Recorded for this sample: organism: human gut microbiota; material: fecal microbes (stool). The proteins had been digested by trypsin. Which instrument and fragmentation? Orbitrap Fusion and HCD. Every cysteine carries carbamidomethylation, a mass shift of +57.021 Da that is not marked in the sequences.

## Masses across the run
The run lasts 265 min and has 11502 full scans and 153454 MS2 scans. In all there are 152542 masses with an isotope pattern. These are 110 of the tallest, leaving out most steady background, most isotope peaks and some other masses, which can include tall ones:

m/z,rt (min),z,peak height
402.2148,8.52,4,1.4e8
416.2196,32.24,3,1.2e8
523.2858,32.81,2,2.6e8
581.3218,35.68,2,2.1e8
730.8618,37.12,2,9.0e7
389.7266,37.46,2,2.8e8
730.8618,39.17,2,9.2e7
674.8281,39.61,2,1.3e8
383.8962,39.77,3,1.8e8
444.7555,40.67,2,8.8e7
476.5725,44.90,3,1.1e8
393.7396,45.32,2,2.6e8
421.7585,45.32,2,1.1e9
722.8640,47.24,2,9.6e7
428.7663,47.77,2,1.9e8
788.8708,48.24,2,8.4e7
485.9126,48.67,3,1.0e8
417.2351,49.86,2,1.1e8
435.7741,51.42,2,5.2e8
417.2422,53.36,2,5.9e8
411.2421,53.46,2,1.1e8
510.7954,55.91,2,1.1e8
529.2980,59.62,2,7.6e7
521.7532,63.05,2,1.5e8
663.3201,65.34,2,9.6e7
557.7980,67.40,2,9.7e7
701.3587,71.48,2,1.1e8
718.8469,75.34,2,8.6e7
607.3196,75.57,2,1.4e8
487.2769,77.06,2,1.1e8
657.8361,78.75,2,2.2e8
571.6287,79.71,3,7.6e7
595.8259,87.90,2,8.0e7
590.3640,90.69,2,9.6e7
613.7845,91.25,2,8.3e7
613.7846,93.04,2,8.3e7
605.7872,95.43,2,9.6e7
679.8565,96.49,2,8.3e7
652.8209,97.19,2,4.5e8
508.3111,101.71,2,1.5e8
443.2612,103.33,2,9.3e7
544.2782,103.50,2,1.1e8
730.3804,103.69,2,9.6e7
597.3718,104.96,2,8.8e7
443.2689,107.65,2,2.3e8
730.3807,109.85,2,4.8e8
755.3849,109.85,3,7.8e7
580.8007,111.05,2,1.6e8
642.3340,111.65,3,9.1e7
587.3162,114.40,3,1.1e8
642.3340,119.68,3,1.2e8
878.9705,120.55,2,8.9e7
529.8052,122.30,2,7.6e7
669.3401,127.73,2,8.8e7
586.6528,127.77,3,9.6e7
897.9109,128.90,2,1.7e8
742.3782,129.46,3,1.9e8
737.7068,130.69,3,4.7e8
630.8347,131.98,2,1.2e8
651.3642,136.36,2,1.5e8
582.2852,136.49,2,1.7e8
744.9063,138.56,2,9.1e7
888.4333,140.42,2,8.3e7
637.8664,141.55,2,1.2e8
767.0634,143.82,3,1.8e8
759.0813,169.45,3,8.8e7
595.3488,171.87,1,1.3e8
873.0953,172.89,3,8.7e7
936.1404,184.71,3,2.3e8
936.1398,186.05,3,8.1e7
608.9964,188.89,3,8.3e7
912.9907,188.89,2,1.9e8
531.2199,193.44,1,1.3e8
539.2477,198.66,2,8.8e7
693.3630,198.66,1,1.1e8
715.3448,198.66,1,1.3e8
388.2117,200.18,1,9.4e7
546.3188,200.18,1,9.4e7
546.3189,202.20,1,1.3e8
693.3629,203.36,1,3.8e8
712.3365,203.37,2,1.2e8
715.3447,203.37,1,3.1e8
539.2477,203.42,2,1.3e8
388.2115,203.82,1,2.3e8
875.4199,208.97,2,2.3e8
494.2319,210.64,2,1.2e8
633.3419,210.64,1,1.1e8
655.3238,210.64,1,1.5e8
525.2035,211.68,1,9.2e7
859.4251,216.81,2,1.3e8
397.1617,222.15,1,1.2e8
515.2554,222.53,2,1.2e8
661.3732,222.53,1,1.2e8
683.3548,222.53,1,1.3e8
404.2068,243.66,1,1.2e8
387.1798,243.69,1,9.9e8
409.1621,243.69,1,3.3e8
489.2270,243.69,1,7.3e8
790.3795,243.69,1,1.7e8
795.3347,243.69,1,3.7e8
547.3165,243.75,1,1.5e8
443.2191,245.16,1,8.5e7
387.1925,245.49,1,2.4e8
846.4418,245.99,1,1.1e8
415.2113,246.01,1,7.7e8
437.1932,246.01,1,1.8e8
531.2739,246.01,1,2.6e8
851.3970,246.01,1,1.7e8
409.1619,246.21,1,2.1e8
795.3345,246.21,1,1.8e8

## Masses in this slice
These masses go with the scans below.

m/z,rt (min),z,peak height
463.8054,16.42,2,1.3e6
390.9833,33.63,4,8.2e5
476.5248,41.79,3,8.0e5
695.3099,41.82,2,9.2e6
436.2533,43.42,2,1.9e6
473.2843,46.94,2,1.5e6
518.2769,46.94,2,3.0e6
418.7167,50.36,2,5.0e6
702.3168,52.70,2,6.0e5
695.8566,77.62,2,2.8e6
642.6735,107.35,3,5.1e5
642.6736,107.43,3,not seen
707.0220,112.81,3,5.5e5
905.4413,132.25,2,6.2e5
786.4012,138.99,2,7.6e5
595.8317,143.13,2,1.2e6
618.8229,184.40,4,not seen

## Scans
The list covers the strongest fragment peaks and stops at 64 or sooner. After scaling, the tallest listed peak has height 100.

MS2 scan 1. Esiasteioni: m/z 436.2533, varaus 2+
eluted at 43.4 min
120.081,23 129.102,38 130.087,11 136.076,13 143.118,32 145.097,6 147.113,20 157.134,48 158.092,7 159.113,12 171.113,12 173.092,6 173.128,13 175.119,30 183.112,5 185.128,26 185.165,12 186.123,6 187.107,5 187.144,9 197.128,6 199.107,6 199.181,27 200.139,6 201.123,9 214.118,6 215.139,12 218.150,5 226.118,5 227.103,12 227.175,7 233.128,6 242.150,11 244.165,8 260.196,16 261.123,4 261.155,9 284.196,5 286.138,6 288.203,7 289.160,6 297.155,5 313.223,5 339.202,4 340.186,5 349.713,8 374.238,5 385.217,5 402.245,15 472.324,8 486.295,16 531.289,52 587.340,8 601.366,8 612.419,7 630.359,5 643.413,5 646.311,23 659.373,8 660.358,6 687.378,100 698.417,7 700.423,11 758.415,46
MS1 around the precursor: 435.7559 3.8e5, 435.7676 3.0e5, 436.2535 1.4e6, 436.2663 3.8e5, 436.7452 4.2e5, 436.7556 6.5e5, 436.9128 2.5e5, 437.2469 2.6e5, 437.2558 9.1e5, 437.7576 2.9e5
Call: unidentified

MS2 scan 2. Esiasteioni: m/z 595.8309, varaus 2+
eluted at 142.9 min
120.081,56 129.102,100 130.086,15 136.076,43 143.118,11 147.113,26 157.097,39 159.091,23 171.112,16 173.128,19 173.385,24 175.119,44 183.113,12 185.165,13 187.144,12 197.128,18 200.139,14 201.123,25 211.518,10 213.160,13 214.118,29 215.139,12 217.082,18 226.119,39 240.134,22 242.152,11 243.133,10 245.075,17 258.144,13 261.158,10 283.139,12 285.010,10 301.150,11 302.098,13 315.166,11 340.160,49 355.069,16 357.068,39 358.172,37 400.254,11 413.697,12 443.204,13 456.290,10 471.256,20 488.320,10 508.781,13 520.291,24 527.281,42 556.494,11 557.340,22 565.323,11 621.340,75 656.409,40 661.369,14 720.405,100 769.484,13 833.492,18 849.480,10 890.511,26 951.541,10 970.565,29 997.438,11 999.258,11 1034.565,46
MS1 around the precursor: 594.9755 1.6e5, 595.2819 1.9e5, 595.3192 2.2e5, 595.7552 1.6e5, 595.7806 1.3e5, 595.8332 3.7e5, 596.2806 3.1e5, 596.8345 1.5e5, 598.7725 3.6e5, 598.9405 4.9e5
Call: (+43.01)-IGSGLVTVM(+15.99)VR
Match probability: 0.90
Alternative assignments: n/a
Ion assignments: a1 (129.102), y6 (720.405), y5 (621.340), b4-H2O (340.160), y10 (1034.565), y1 (175.119), y6-CH4SO (656.409), b1 (157.097), b4 (358.172), y10-CH4SO (970.565), b2 (214.118), y8 (890.511), int VT (201.123), y4 (520.291), y5-CH4SO (557.340), int SGL-H2O (240.134), b5 (471.256), int VT-CO (173.128), y7 (833.492), int GL (171.112), int LV-CO (185.165), int LV (213.160), int SGL (258.144), y10-H2O++ (508.781), int VT-H2O (183.113), b3-H2O (283.139), b3 (301.150), int GL-CO (143.118), int GSGL (315.166), y4-CH4SO (456.290)

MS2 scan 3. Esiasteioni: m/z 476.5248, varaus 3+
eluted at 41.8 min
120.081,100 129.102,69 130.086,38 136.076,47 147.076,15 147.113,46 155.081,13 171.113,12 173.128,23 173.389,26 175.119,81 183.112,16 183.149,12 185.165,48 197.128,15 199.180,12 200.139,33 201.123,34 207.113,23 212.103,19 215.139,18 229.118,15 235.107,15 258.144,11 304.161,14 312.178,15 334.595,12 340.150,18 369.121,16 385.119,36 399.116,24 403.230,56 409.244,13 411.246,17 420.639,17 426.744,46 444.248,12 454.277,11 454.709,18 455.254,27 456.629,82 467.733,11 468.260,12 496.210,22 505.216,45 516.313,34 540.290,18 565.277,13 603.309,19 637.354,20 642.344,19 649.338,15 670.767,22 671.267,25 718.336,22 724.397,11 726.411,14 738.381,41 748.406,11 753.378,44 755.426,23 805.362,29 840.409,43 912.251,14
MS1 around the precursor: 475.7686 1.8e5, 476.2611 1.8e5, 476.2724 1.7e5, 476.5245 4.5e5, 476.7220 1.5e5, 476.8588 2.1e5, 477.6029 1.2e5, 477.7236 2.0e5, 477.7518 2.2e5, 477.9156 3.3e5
Call: SSEDPNEDIVER with a calcium ion in place of two protons (+37.947 Da); the site is not settled
Match probability: 0.90
Alternative assignments: n/a
Ion assignments: y1 (175.119), y3 (403.230), y8++ (505.216), y4 (516.313), y11++ M+1 (671.267), y11++ (670.767), y8-H2O++ (496.210), a2 (147.076), y2 (304.161), b8 (912.251)

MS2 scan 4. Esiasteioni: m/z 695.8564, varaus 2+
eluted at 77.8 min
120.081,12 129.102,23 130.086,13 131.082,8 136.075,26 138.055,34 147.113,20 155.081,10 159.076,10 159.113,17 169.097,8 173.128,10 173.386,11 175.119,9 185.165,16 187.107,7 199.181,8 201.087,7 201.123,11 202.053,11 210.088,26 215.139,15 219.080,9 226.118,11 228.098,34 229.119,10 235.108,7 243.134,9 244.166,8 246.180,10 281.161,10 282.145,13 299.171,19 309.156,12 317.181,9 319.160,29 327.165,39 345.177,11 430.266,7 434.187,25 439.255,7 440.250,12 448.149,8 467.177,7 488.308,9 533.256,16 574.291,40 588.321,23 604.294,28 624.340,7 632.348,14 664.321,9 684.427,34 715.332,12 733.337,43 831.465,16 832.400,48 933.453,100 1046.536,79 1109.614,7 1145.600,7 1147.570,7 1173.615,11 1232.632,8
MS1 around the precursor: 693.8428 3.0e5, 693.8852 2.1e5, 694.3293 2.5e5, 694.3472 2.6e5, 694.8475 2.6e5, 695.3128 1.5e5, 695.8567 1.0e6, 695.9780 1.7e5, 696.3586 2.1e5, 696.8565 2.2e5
Call: GTSVLTVEAVDGDK
Match probability: 0.99
Alternative assignments: n/a
Ion assignments: y9 (933.453), y10 (1046.536), y8 (832.400), y7 (733.337), b4-H2O (327.165), b3-H2O (228.098), y3 (319.160), y6 (604.294), y4 (434.187), y1-H2O (129.102), y1 (147.113), int SV-CO (159.113), y5 (533.256), int LT (215.139), y1-NH3 (130.086), y7-H2O (715.332), b5-H2O (440.250), b4 (345.177), int TV (201.123), b2 (159.076), int TV-CO (173.128), int VE (229.119), a4 (317.181), y12 (1232.632), a2 (131.082), int SV-H2O (169.097), y11 (1145.600), int SV (187.107), int EA (201.087)
Likely also present: AM(+15.99)DNIM(+15.99)PVLEVK [z=2] - b2 (219.080), y2 (246.180), b4 (448.149), y4 (488.308), y6 (684.427), y7 (831.465), y10 (1173.615)

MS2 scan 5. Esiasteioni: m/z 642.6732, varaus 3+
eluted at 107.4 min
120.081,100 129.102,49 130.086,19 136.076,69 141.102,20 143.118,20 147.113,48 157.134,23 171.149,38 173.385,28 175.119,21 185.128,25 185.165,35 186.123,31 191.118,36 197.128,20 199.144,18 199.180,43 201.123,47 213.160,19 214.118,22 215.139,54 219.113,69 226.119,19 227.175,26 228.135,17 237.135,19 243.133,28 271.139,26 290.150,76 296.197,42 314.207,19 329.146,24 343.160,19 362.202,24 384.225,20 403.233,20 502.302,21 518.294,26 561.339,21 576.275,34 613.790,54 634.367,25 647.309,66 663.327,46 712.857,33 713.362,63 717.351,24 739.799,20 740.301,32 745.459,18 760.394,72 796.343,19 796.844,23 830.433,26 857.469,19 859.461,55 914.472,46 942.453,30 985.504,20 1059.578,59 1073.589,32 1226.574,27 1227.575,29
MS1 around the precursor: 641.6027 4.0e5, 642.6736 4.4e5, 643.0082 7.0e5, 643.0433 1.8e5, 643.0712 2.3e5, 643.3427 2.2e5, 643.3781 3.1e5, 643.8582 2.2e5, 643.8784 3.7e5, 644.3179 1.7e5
Call: not identified

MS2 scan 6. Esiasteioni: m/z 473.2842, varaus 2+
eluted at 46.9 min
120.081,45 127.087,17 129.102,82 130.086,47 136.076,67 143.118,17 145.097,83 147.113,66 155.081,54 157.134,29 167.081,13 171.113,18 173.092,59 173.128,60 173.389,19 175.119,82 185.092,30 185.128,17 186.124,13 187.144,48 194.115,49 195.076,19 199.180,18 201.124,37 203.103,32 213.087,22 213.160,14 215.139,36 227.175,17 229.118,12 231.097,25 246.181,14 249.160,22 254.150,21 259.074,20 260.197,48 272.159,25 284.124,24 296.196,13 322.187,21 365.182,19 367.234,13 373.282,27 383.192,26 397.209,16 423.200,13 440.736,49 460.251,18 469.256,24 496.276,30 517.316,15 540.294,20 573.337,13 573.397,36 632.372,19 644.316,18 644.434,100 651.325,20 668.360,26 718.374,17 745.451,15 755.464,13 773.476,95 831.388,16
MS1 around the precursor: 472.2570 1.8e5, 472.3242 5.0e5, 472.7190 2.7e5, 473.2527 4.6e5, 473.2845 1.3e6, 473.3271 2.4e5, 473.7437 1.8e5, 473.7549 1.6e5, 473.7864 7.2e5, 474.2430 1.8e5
Call: ATEAVTILK
Match probability: 0.99
Alternative assignments: n/a
Ion assignments: y6 (644.434), y7 (773.476), a2 (145.097), y1-H2O (129.102), y1 (147.113), b2 (173.092), b2-H2O (155.081), y2 (260.197), y1-NH3 (130.086), y5 (573.397), y3 (373.282), b7-H2O (668.360), int AVT (272.159), b3-H2O (284.124), int AVT-H2O (254.150), y7-H2O (755.464)

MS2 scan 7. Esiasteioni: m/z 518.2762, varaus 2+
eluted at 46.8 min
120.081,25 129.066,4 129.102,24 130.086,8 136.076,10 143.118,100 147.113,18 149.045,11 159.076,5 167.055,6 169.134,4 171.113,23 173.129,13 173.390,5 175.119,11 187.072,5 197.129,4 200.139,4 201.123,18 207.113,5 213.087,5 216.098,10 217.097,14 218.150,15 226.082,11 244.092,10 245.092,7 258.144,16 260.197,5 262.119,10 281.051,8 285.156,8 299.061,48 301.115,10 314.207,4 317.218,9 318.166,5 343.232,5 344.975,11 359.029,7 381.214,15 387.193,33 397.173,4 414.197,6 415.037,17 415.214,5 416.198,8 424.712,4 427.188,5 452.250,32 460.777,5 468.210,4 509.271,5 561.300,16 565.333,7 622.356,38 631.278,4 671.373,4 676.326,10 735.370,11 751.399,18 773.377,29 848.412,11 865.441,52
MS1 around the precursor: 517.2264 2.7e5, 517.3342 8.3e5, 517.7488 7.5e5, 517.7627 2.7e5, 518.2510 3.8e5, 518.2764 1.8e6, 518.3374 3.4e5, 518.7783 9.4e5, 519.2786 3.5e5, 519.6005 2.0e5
Call: GINEGIAYAK
Match probability: 0.99
Alternative assignments: n/a
Ion assignments: a2 (143.118), y8 (865.441), y6 (622.356), y4 (452.250), y1-H2O (129.102), b2 (171.113), y2-NH3 (201.123), y1 (147.113), y7 (751.399), y2 (218.150), y3 (381.214), y8-NH3 (848.412), int NE-H2O (226.082), int NE-CO (216.098), int NEG (301.115), int NE (244.092), imm(Y) (136.076), b3 (285.156), y1-NH3 (130.086), y5 (565.333), b4 (414.197), int EG-CO (159.076), parent-H2O++ (509.271), int EG (187.072), b4-NH3 (397.173), y2-H2O (200.139), y8-NH3++ (424.712)

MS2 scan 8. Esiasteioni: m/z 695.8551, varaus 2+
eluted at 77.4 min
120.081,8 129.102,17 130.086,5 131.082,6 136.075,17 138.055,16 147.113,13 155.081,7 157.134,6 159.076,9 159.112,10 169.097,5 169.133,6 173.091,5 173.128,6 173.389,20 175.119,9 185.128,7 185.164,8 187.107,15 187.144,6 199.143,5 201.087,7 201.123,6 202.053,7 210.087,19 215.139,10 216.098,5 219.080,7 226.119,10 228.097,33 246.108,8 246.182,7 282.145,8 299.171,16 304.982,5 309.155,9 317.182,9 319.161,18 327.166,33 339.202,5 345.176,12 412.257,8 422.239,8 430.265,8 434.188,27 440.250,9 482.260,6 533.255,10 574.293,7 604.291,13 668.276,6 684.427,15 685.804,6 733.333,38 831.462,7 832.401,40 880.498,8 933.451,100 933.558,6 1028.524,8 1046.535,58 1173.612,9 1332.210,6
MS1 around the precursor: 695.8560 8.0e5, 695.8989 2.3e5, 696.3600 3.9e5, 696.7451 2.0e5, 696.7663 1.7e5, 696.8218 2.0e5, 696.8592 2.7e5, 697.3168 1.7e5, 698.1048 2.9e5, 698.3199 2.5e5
Same precursor as scan 4 and at about the same time. Shared peaks include scan 4's y3, y4, y5, y6, y7, y8, y9 and y10.
Call: GTSVLTVEAVDGDK
Match probability: 0.99
Alternative assignments: n/a
Ion assignments: y9 (933.451), y10 (1046.535), y8 (832.401), y7 (733.333), b3-H2O (228.097), b4-H2O (327.166), y4 (434.188), y3 (319.161), y1-H2O (129.102), int SV (187.107), y6 (604.291), y1 (147.113), b4 (345.176), y5 (533.255), int LT (215.139), int SV-CO (159.112), a4 (317.182), b5-H2O (440.250), b2 (159.076), y10-H2O (1028.524), b3 (246.108), int EA (201.087), int TV-CO (173.128), a2 (131.082), int LT-CO (187.144), int TV (201.123), int SV-H2O (169.097), int EA-CO (173.091), y1-NH3 (130.086)

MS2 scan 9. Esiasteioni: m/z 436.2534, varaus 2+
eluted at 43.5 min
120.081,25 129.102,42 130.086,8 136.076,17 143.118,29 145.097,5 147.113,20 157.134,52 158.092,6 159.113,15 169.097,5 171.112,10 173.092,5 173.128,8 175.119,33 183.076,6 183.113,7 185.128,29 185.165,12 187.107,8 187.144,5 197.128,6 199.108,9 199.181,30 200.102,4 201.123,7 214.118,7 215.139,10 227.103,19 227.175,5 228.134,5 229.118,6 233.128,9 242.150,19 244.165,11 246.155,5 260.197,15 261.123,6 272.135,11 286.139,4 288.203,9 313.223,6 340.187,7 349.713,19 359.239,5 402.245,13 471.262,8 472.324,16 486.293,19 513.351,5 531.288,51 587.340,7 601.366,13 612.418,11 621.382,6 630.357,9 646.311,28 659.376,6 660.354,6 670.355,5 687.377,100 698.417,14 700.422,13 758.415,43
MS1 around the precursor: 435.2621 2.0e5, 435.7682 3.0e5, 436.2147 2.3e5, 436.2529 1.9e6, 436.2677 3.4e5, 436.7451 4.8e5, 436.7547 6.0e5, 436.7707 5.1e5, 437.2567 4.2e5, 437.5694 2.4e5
Call: unidentified

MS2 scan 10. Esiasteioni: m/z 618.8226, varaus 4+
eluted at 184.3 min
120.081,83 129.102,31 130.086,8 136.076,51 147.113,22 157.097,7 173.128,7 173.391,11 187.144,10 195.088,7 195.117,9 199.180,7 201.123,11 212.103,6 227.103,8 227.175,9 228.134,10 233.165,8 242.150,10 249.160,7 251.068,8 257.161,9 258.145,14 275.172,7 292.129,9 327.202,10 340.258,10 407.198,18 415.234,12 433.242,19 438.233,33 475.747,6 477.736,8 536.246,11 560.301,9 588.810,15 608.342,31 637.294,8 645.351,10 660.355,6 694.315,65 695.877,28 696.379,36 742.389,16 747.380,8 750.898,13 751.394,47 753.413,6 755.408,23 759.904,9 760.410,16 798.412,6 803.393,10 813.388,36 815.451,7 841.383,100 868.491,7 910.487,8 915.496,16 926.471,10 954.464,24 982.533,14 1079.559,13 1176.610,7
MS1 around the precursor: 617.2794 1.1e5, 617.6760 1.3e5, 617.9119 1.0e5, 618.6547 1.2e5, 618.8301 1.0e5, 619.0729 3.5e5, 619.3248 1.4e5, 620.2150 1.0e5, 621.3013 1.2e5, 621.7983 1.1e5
Call: YRTDTGFLQTLGHNLFGIYQK
Match probability: 0.99
Alternative assignments: n/a
Ion assignments: b7 (841.383), imm(F) (120.081), b6 (694.315), imm(Y) (136.076), y13-NH3++ (751.394), y12++ M+1 (696.379), a7 (813.388), y3 (438.233), y1-H2O (129.102), y5 (608.342), y12++ (695.877), b8 (954.464), y6 (755.408), y1 (147.113), y13++ M+1 (760.410), y10++ (588.810), y8 (982.533), y2-NH3 (258.145), y13-H2O++ (750.898), b4 (536.246), int NL (228.134), a8 (926.471), int LQ (242.150), y11++ (645.351), y13++ (759.904), int YQ (292.129), y9++ (560.301), y2-H2O (257.161), y1-NH3 (130.086), b5 (637.294), b8++ (477.736), y2 (275.172), int GH (195.088), y7 (868.491), y10 (1176.610)

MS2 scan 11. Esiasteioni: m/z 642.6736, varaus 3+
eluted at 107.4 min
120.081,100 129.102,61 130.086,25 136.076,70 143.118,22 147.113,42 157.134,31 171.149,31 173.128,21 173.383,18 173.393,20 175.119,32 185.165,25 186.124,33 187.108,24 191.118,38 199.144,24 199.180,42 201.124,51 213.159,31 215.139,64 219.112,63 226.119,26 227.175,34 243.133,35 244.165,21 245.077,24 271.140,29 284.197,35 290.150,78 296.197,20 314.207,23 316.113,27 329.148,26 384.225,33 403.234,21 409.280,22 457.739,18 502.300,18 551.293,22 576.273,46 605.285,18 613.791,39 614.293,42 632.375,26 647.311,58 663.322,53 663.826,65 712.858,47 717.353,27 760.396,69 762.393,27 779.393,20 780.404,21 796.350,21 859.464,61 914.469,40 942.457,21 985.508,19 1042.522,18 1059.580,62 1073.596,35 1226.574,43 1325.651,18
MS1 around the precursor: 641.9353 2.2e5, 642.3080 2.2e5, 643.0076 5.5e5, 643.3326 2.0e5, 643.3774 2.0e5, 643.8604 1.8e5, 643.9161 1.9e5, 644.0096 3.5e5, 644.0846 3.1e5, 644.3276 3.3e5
Call: FAALVVVGDENGH(+15.99)VGIGAGK
Match probability: 0.35
Alternative assignments: n/a
Ion assignments: imm(F) (120.081), b3 (290.150), b13++ M+1 (663.826), b2 (219.112), y1-H2O (129.102), b13++ (663.322), b14++ (712.858), y12-H2O++ (576.273), y13 (1226.574), y13++ M+1 (614.293), y1 (147.113), y13++ (613.791), a2 (191.118), int ALV (284.197), y2-H2O (186.124), y16++ (762.393), y1-NH3 (130.086), y2-NH3 (187.108), b4 (403.234), b5 (502.300), b13 (1325.651)

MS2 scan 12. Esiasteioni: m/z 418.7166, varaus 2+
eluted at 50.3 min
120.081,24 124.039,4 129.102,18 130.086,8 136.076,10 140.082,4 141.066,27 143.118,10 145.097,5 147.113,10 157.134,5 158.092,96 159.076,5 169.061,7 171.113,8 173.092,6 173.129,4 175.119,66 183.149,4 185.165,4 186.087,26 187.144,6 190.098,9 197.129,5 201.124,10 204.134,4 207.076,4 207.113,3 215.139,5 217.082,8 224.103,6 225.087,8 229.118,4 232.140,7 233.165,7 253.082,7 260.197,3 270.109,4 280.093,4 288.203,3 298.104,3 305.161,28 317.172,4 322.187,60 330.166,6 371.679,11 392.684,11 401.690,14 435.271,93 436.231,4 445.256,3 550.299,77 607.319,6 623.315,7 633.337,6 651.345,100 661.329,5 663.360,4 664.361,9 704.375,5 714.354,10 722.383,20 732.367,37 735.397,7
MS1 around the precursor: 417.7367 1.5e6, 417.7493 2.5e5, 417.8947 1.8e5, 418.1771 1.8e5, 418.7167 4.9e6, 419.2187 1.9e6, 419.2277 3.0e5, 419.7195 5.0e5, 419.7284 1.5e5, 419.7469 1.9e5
Call: NATDIFR
Match probability: 0.85
Alternative assignments: NATDLFR (0.10)
The sequence fits with Ile and with Leu.
Ion assignments, assuming the first: y5 (651.345), a2 (158.092), y3 (435.271), y4 (550.299), y1 (175.119), y2 (322.187), y2-NH3 (305.161), b2 (186.087), imm(F) (120.081), y6 (722.383), int DI-CO (201.124), int TD (217.082), b2-NH3 (169.061), int TDI (330.166), y5-H2O (633.337), int AT (173.092), int AT-CO (145.097), y6-H2O (704.375), b3-NH3 (270.109), int DI (229.118), y5-H2O++ (317.172)

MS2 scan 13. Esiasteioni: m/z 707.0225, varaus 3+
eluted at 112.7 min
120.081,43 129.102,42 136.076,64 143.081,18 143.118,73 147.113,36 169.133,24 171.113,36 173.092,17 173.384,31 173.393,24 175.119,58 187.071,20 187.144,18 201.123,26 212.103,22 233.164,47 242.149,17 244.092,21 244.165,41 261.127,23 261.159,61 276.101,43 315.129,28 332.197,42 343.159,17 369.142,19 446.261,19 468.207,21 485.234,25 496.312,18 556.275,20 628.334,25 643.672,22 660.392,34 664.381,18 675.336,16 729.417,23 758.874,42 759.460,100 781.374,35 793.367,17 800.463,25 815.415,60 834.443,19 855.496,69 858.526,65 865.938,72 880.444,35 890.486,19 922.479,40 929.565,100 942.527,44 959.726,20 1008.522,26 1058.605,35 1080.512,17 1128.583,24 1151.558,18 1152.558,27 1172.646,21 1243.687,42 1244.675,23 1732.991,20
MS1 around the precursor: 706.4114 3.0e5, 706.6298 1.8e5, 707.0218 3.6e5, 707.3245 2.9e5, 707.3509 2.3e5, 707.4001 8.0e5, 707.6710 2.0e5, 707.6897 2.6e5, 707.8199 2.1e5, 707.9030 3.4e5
Call: GAM(+15.99)LTIM(+15.99)NPDDKAGLEAALR
Match probability: 0.90
Alternative assignments: n/a
Ion assignments: y16++ (865.938), y15++ (815.415), y1 (175.119), b3 (276.101), y14++ (758.874), y17++ (922.479), y8 (800.463), y12++ (628.334), y7 (729.417), b3-CH4SO (212.103), y17-CH4SO++ (890.486)

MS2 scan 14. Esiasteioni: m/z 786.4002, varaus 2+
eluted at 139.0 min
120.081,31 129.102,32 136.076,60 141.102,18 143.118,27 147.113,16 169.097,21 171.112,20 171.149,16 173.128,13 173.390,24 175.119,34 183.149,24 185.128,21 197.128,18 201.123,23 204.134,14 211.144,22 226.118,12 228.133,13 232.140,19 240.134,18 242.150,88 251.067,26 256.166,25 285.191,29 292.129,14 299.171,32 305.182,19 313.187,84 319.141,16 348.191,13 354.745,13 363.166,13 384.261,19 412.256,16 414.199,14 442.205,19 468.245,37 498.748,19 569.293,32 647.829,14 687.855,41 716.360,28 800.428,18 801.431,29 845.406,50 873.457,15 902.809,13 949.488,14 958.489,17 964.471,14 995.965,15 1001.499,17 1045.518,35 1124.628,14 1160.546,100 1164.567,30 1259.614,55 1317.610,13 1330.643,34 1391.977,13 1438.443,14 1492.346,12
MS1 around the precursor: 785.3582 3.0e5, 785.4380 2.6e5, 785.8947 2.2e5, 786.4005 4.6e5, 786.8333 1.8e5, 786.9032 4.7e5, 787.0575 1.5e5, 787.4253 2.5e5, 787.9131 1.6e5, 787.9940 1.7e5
Call: AGIAVDSIEFTYTGK
Match probability: 0.99
Alternative assignments: n/a
Ion assignments: y10 (1160.546), b3 (242.150), b4 (313.187), imm(Y) (136.076), y11 (1259.614), y7 (845.406), y4 (468.245), y9 (1045.518), y12 (1330.643), y1-H2O (129.102), y5 (569.293), imm(F) (120.081), a4 (285.191), y6 (716.360), int GI-CO (143.118), int SI (201.123), int IA (185.128), int GI (171.112), a5 (384.261), y3 (305.182), y8 (958.489), y1 (147.113), b5 (412.256), y7-H2O++ (414.199), y2 (204.134), int SI-CO (173.128)

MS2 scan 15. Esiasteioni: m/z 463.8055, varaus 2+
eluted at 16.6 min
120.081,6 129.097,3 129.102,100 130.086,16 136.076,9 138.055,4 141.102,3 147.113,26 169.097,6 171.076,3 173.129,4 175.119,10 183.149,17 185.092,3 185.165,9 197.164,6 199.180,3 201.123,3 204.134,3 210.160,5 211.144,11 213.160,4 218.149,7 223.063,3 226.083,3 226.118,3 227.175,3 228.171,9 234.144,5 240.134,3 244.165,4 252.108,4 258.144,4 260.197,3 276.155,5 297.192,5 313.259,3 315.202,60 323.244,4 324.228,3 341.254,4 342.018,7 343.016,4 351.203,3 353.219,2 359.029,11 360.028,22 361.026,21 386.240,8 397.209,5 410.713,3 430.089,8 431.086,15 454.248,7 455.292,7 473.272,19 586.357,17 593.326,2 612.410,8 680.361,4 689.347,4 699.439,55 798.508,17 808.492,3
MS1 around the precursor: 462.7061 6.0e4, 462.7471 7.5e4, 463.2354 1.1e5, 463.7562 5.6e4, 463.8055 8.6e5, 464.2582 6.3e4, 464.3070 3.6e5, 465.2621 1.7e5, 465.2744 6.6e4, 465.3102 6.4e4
Call: KVLISAPAK
Match probability: 0.99
Alternative assignments: n/a
Ion assignments: y1-H2O (129.102), y3 (315.202), y7 (699.439), y1 (147.113), y5 (473.272), y6 (586.357), y8 (798.508), y1-NH3 (130.086), b2-NH3 (211.144), int VL-CO (185.165), b2 (228.171), b6 (612.410), y4 (386.240), parent-NH3++ (455.292), y2 (218.149), int AP (169.097), b2-H2O (210.160), y3-H2O (297.192), int VL (213.160), b3-H2O (323.244), b3 (341.254), y2-NH3 (201.123), int APA (240.134), int AP-CO (141.102), int LI-CO (199.180), a3 (313.259), b3-NH3 (324.228), int LI (227.175)

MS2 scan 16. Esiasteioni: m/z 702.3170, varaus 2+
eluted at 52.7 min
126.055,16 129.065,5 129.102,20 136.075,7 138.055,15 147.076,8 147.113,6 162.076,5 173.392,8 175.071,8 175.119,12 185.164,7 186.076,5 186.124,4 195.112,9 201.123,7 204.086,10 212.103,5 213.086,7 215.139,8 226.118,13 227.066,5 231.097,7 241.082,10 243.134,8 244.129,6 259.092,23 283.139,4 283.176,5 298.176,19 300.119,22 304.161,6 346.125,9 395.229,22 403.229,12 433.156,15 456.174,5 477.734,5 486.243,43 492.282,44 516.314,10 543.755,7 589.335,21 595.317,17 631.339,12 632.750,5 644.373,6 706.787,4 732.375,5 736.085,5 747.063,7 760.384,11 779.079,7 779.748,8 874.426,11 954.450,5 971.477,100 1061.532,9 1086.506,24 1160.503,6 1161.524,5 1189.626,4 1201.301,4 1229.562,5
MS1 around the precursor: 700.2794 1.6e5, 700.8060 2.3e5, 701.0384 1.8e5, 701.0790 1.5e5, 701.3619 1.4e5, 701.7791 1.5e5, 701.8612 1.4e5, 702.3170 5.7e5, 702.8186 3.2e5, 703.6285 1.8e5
Relative to scan 3, the neutral mass is about 23.93 Da lighter. The peaks in common include scan 3's y1, y2, y3 and y4.
Call: SSE(+14.02)DPNEDIVER
Match probability: 0.90
Alternative assignments: n/a
Ion assignments: y8 (971.477), y8++ (486.243), y9 (1086.506), int E(+14.02)D (259.092), b3-H2O (300.119), b4 (433.156), y1 (175.119), y5 (631.339), y3 (403.229), y6 (760.384), y7 (874.426), int E(+14.02)D-H2O (241.082), y4 (516.314), int SE(+14.02)D (346.125), a2 (147.076), b2 (175.071), y9++ (543.755), int DP (213.086), int SE(+14.02) (231.097), y2 (304.161), y10 (1229.562), y8-NH3 (954.450), y8-NH3++ (477.734), int PN (212.103), int DPNE (456.174)

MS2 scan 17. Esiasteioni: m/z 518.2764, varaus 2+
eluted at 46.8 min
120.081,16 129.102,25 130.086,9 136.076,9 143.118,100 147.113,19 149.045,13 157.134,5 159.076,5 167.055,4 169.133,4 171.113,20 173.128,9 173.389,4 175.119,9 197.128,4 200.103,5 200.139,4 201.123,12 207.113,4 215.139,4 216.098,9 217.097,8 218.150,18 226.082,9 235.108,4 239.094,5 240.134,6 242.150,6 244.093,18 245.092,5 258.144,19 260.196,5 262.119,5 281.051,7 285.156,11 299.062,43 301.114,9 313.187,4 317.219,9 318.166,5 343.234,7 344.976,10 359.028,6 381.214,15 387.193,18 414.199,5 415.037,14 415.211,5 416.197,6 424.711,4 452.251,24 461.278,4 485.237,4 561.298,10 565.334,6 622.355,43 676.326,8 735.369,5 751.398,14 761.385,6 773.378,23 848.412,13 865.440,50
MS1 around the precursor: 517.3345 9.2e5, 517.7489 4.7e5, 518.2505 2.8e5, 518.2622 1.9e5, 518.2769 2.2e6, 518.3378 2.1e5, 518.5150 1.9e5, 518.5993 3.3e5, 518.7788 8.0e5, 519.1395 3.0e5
Same precursor as scan 7 and at about the same time. Shared peaks include that scan's y1, y2, y3, y4, y5, y6, y7 and y8.
Call: GINEGIAYAK
Match probability: 0.99
Alternative assignments: n/a
Ion assignments: a2 (143.118), y8 (865.440), y6 (622.355), y1-H2O (129.102), y4 (452.251), b2 (171.113), y1 (147.113), int NE (244.093), y2 (218.150), y3 (381.214), y7 (751.398), y8-NH3 (848.412), y2-NH3 (201.123), b3 (285.156), imm(Y) (136.076), int NEG (301.114), int NE-CO (216.098), y1-NH3 (130.086), int NE-H2O (226.082), y5 (565.334), int GIA (242.150), b4 (414.199), int AY (235.108), y8-NH3++ (424.711), int AY-CO (207.113), y2-H2O (200.139)

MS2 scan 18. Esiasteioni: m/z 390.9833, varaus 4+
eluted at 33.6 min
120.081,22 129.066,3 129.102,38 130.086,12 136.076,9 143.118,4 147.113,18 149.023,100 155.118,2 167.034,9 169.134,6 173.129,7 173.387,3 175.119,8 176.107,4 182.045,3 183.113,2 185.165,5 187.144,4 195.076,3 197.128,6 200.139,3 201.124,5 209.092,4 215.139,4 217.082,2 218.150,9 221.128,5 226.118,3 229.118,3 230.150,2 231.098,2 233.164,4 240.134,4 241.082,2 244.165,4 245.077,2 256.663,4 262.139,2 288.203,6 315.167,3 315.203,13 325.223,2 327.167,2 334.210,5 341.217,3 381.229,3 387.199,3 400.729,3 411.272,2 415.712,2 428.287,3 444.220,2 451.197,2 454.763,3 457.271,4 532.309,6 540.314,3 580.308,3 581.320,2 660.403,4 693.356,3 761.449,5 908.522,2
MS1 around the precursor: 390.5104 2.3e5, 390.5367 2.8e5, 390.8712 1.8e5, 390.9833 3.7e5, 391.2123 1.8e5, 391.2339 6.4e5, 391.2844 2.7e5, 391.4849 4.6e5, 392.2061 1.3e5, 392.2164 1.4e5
Call: TNKPVIFTKSNLAK
Match probability: 0.99
Alternative assignments: n/a
Ion assignments: y1-H2O (129.102), imm(F) (120.081), y1 (147.113), y1-NH3 (130.086), y2 (218.150), y5 (532.309), b4++ (221.128), y7 (761.449), y2-NH3 (201.124), y6 (660.403), int SNL (315.167), y2-H2O (200.139), y7++ (381.229), y8++ (454.763), b5 (540.314), b3-NH3 (327.167), int KPV (325.223), y8 (908.522)

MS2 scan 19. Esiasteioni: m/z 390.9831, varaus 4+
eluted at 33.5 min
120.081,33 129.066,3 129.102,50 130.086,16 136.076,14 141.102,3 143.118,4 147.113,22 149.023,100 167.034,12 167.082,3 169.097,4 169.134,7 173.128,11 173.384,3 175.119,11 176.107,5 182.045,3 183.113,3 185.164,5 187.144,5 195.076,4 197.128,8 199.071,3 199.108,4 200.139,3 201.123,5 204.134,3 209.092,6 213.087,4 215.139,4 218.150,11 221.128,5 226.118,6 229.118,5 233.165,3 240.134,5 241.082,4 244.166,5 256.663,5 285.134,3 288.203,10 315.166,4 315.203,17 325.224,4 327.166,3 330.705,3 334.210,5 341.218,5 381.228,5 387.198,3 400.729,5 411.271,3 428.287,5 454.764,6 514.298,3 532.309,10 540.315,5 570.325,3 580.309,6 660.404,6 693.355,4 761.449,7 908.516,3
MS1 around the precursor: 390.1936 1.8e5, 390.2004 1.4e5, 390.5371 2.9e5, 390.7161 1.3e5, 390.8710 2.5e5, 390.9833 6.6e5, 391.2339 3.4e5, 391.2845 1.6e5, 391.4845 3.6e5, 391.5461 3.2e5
The same precursor as scan 18 and at about the same time. Shared peaks include scan 18's y1, y2, y5, y6, y7, y7++, y8 and y8++.
Call: TNKPVIFTKSNLAK
Match probability: 0.99
Alternative assignments: n/a
Ion assignments: y1-H2O (129.102), imm(F) (120.081), y1 (147.113), y1-NH3 (130.086), y2 (218.150), y5 (532.309), y7 (761.449), y6 (660.404), y8++ (454.764), b5 (540.315), y2-NH3 (201.123), y7++ (381.228), b4++ (221.128), int SNL (315.166), int KPV (325.224), b2-NH3 (199.071), y8 (908.516), y5-H2O (514.298), b3-NH3 (327.166), y2-H2O (200.139), y6++ (330.705)

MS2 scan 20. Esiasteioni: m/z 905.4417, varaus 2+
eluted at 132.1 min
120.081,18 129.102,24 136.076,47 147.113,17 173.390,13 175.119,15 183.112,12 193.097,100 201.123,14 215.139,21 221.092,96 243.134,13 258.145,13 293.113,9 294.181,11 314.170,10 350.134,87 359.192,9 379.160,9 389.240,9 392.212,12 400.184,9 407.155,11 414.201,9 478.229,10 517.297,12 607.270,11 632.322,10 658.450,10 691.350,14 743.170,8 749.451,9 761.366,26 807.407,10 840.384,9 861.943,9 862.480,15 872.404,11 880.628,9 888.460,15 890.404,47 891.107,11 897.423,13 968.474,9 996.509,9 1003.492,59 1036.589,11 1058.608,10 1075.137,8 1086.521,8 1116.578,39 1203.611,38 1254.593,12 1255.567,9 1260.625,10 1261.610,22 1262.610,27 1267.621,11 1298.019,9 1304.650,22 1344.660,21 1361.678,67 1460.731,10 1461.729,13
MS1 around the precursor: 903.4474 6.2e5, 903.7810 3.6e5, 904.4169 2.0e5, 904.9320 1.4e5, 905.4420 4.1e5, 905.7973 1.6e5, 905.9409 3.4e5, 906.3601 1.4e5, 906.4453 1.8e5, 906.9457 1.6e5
Call: GYEVGTSLLEEDQLEK
Match probability: 0.99
Alternative assignments: n/a
Ion assignments: a2 (193.097), b2 (221.092), b3 (350.134), y12 (1361.678), y8 (1003.492), imm(Y) (136.076), y7 (890.404), y9 (1116.578), y10 (1203.611), y6 (761.366), y1-H2O (129.102), y11 (1304.650), int LE-CO (215.139), y12-NH3 (1344.660), y1 (147.113), int SL (201.123), y2-H2O (258.145), int LE (243.134), y13 M+1 (1461.729), y4 (517.297), int SL-H2O (183.112), b6 (607.270), y7-H2O (872.404), y13 (1460.731), y5 (632.322), int GTSL (359.192), y3 (389.240), int YE (293.113)

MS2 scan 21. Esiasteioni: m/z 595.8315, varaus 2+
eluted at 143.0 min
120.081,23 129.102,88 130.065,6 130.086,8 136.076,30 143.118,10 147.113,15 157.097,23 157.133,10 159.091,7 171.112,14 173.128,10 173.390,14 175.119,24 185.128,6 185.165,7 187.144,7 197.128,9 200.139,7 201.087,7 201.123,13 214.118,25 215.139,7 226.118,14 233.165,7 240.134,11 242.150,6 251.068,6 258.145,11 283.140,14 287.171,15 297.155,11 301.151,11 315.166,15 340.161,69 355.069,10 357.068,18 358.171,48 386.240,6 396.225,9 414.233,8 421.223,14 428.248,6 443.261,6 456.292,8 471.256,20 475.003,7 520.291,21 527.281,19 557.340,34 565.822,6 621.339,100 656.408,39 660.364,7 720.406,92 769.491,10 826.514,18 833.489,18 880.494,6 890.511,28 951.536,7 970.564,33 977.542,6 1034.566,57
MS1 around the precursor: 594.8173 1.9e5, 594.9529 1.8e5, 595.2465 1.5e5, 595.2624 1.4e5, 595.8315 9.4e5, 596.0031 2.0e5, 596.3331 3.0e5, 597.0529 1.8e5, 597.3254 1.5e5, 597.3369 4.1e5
The same precursor as scan 2 and at about the same time. Shared peaks include that scan's b5, y1, y4, y5, y6, y7, y8 and y10.
Call: (+43.01)-IGSGLVTVM(+15.99)VR
Match probability: 0.90
Alternative assignments: n/a
Ion assignments: y5 (621.339), y6 (720.406), a1 (129.102), b4-H2O (340.161), y10 (1034.566), b4 (358.171), y6-CH4SO (656.408), y5-CH4SO (557.340), y10-CH4SO (970.564), y8 (890.511), b2 (214.118), y1 (175.119), b1 (157.097), y4 (520.291), b5 (471.256), y8-CH4SO (826.514), y7 (833.489), int GSGL (315.166), y3 (421.223), int GL (171.112), b3-H2O (283.140), int VT (201.123), int SGL (258.145), b3 (301.151), int SGL-H2O (240.134), int GL-CO (143.118), int VT-CO (173.128), y7-CH4SO (769.491), y4-CH4SO (456.292), y9 (977.542), a5 (443.261)

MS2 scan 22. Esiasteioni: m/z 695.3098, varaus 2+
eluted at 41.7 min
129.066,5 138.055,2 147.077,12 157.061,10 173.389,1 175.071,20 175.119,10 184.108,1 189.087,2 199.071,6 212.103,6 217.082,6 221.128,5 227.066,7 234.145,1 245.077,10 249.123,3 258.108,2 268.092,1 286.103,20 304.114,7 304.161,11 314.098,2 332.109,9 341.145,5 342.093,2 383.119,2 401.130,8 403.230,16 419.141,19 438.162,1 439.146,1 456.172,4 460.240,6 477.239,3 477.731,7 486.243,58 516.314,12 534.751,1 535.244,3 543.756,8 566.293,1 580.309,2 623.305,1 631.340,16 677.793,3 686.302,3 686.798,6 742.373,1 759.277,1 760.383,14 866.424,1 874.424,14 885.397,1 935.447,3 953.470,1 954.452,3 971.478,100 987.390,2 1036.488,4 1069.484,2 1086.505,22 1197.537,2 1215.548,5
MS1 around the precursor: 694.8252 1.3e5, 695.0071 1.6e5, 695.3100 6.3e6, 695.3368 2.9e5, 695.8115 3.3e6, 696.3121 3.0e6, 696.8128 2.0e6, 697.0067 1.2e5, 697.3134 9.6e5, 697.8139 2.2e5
Compared with scan 16, the neutral mass is about 14.01 Da lighter. Recurring here: scan 16's y4, y5, y6, y7, y8, y8++, y9 and y9++. Moved by the same mass: scan 16's b4 to 419.141, y10 to 1215.548.
Call: SSEDPNEDIVER
Match probability: 0.99
Alternative assignments: n/a
Ion assignments: y8 (971.478), y8++ (486.243), y9 (1086.505), b3-H2O (286.103), b2 (175.071), b4 (419.141), y5 (631.340), y3 (403.230), y6 (760.383), y7 (874.424), y4 (516.314), a2 (147.077), y2 (304.161), b2-H2O (157.061), int ED (245.077), y1 (175.119), int SED (332.109), y9++ (543.756), b4-H2O (401.130), y8-NH3++ (477.731), b3 (304.114), int ED-H2O (227.066), int PN (212.103), parent-NH3++ (686.798), int SE-H2O (199.071), int SE (217.082), y10 (1215.548), int PNE (341.145), int EDPN (456.172), parent-H2O++ (686.302), y8-NH3 (954.452), y9-NH3++ (535.244), y8-H2O++ (477.239), int SED-H2O (314.098), y10-H2O (1197.537), int SE-CO (189.087), y9-NH3 (1069.484), b9 (987.390), y9-H2O++ (534.751), y8-H2O (953.470), y6-H2O (742.373), int PN-CO (184.108), b7 (759.277)

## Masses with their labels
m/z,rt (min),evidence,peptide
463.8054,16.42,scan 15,KVLISAPAK
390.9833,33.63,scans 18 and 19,TNKPVIFTKSNLAK
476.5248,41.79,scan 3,SSEDPNEDIVER with a calcium ion in place of two protons (+37.947 Da); the site is not settled
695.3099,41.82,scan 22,SSEDPNEDIVER
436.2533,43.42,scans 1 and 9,no label
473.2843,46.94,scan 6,ATEAVTILK
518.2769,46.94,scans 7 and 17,GINEGIAYAK
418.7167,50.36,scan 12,NATDIFR
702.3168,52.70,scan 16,SSE(+14.02)DPNEDIVER
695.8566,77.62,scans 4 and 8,GTSVLTVEAVDGDK
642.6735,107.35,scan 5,no label
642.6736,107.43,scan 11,FAALVVVGDENGH(+15.99)VGIGAGK (only a guess)
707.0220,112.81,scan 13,GAM(+15.99)LTIM(+15.99)NPDDKAGLEAALR
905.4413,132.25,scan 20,GYEVGTSLLEEDQLEK
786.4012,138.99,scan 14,AGIAVDSIEFTYTGK
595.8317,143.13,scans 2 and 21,(+43.01)-IGSGLVTVM(+15.99)VR
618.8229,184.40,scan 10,YRTDTGFLQTLGHNLFGIYQK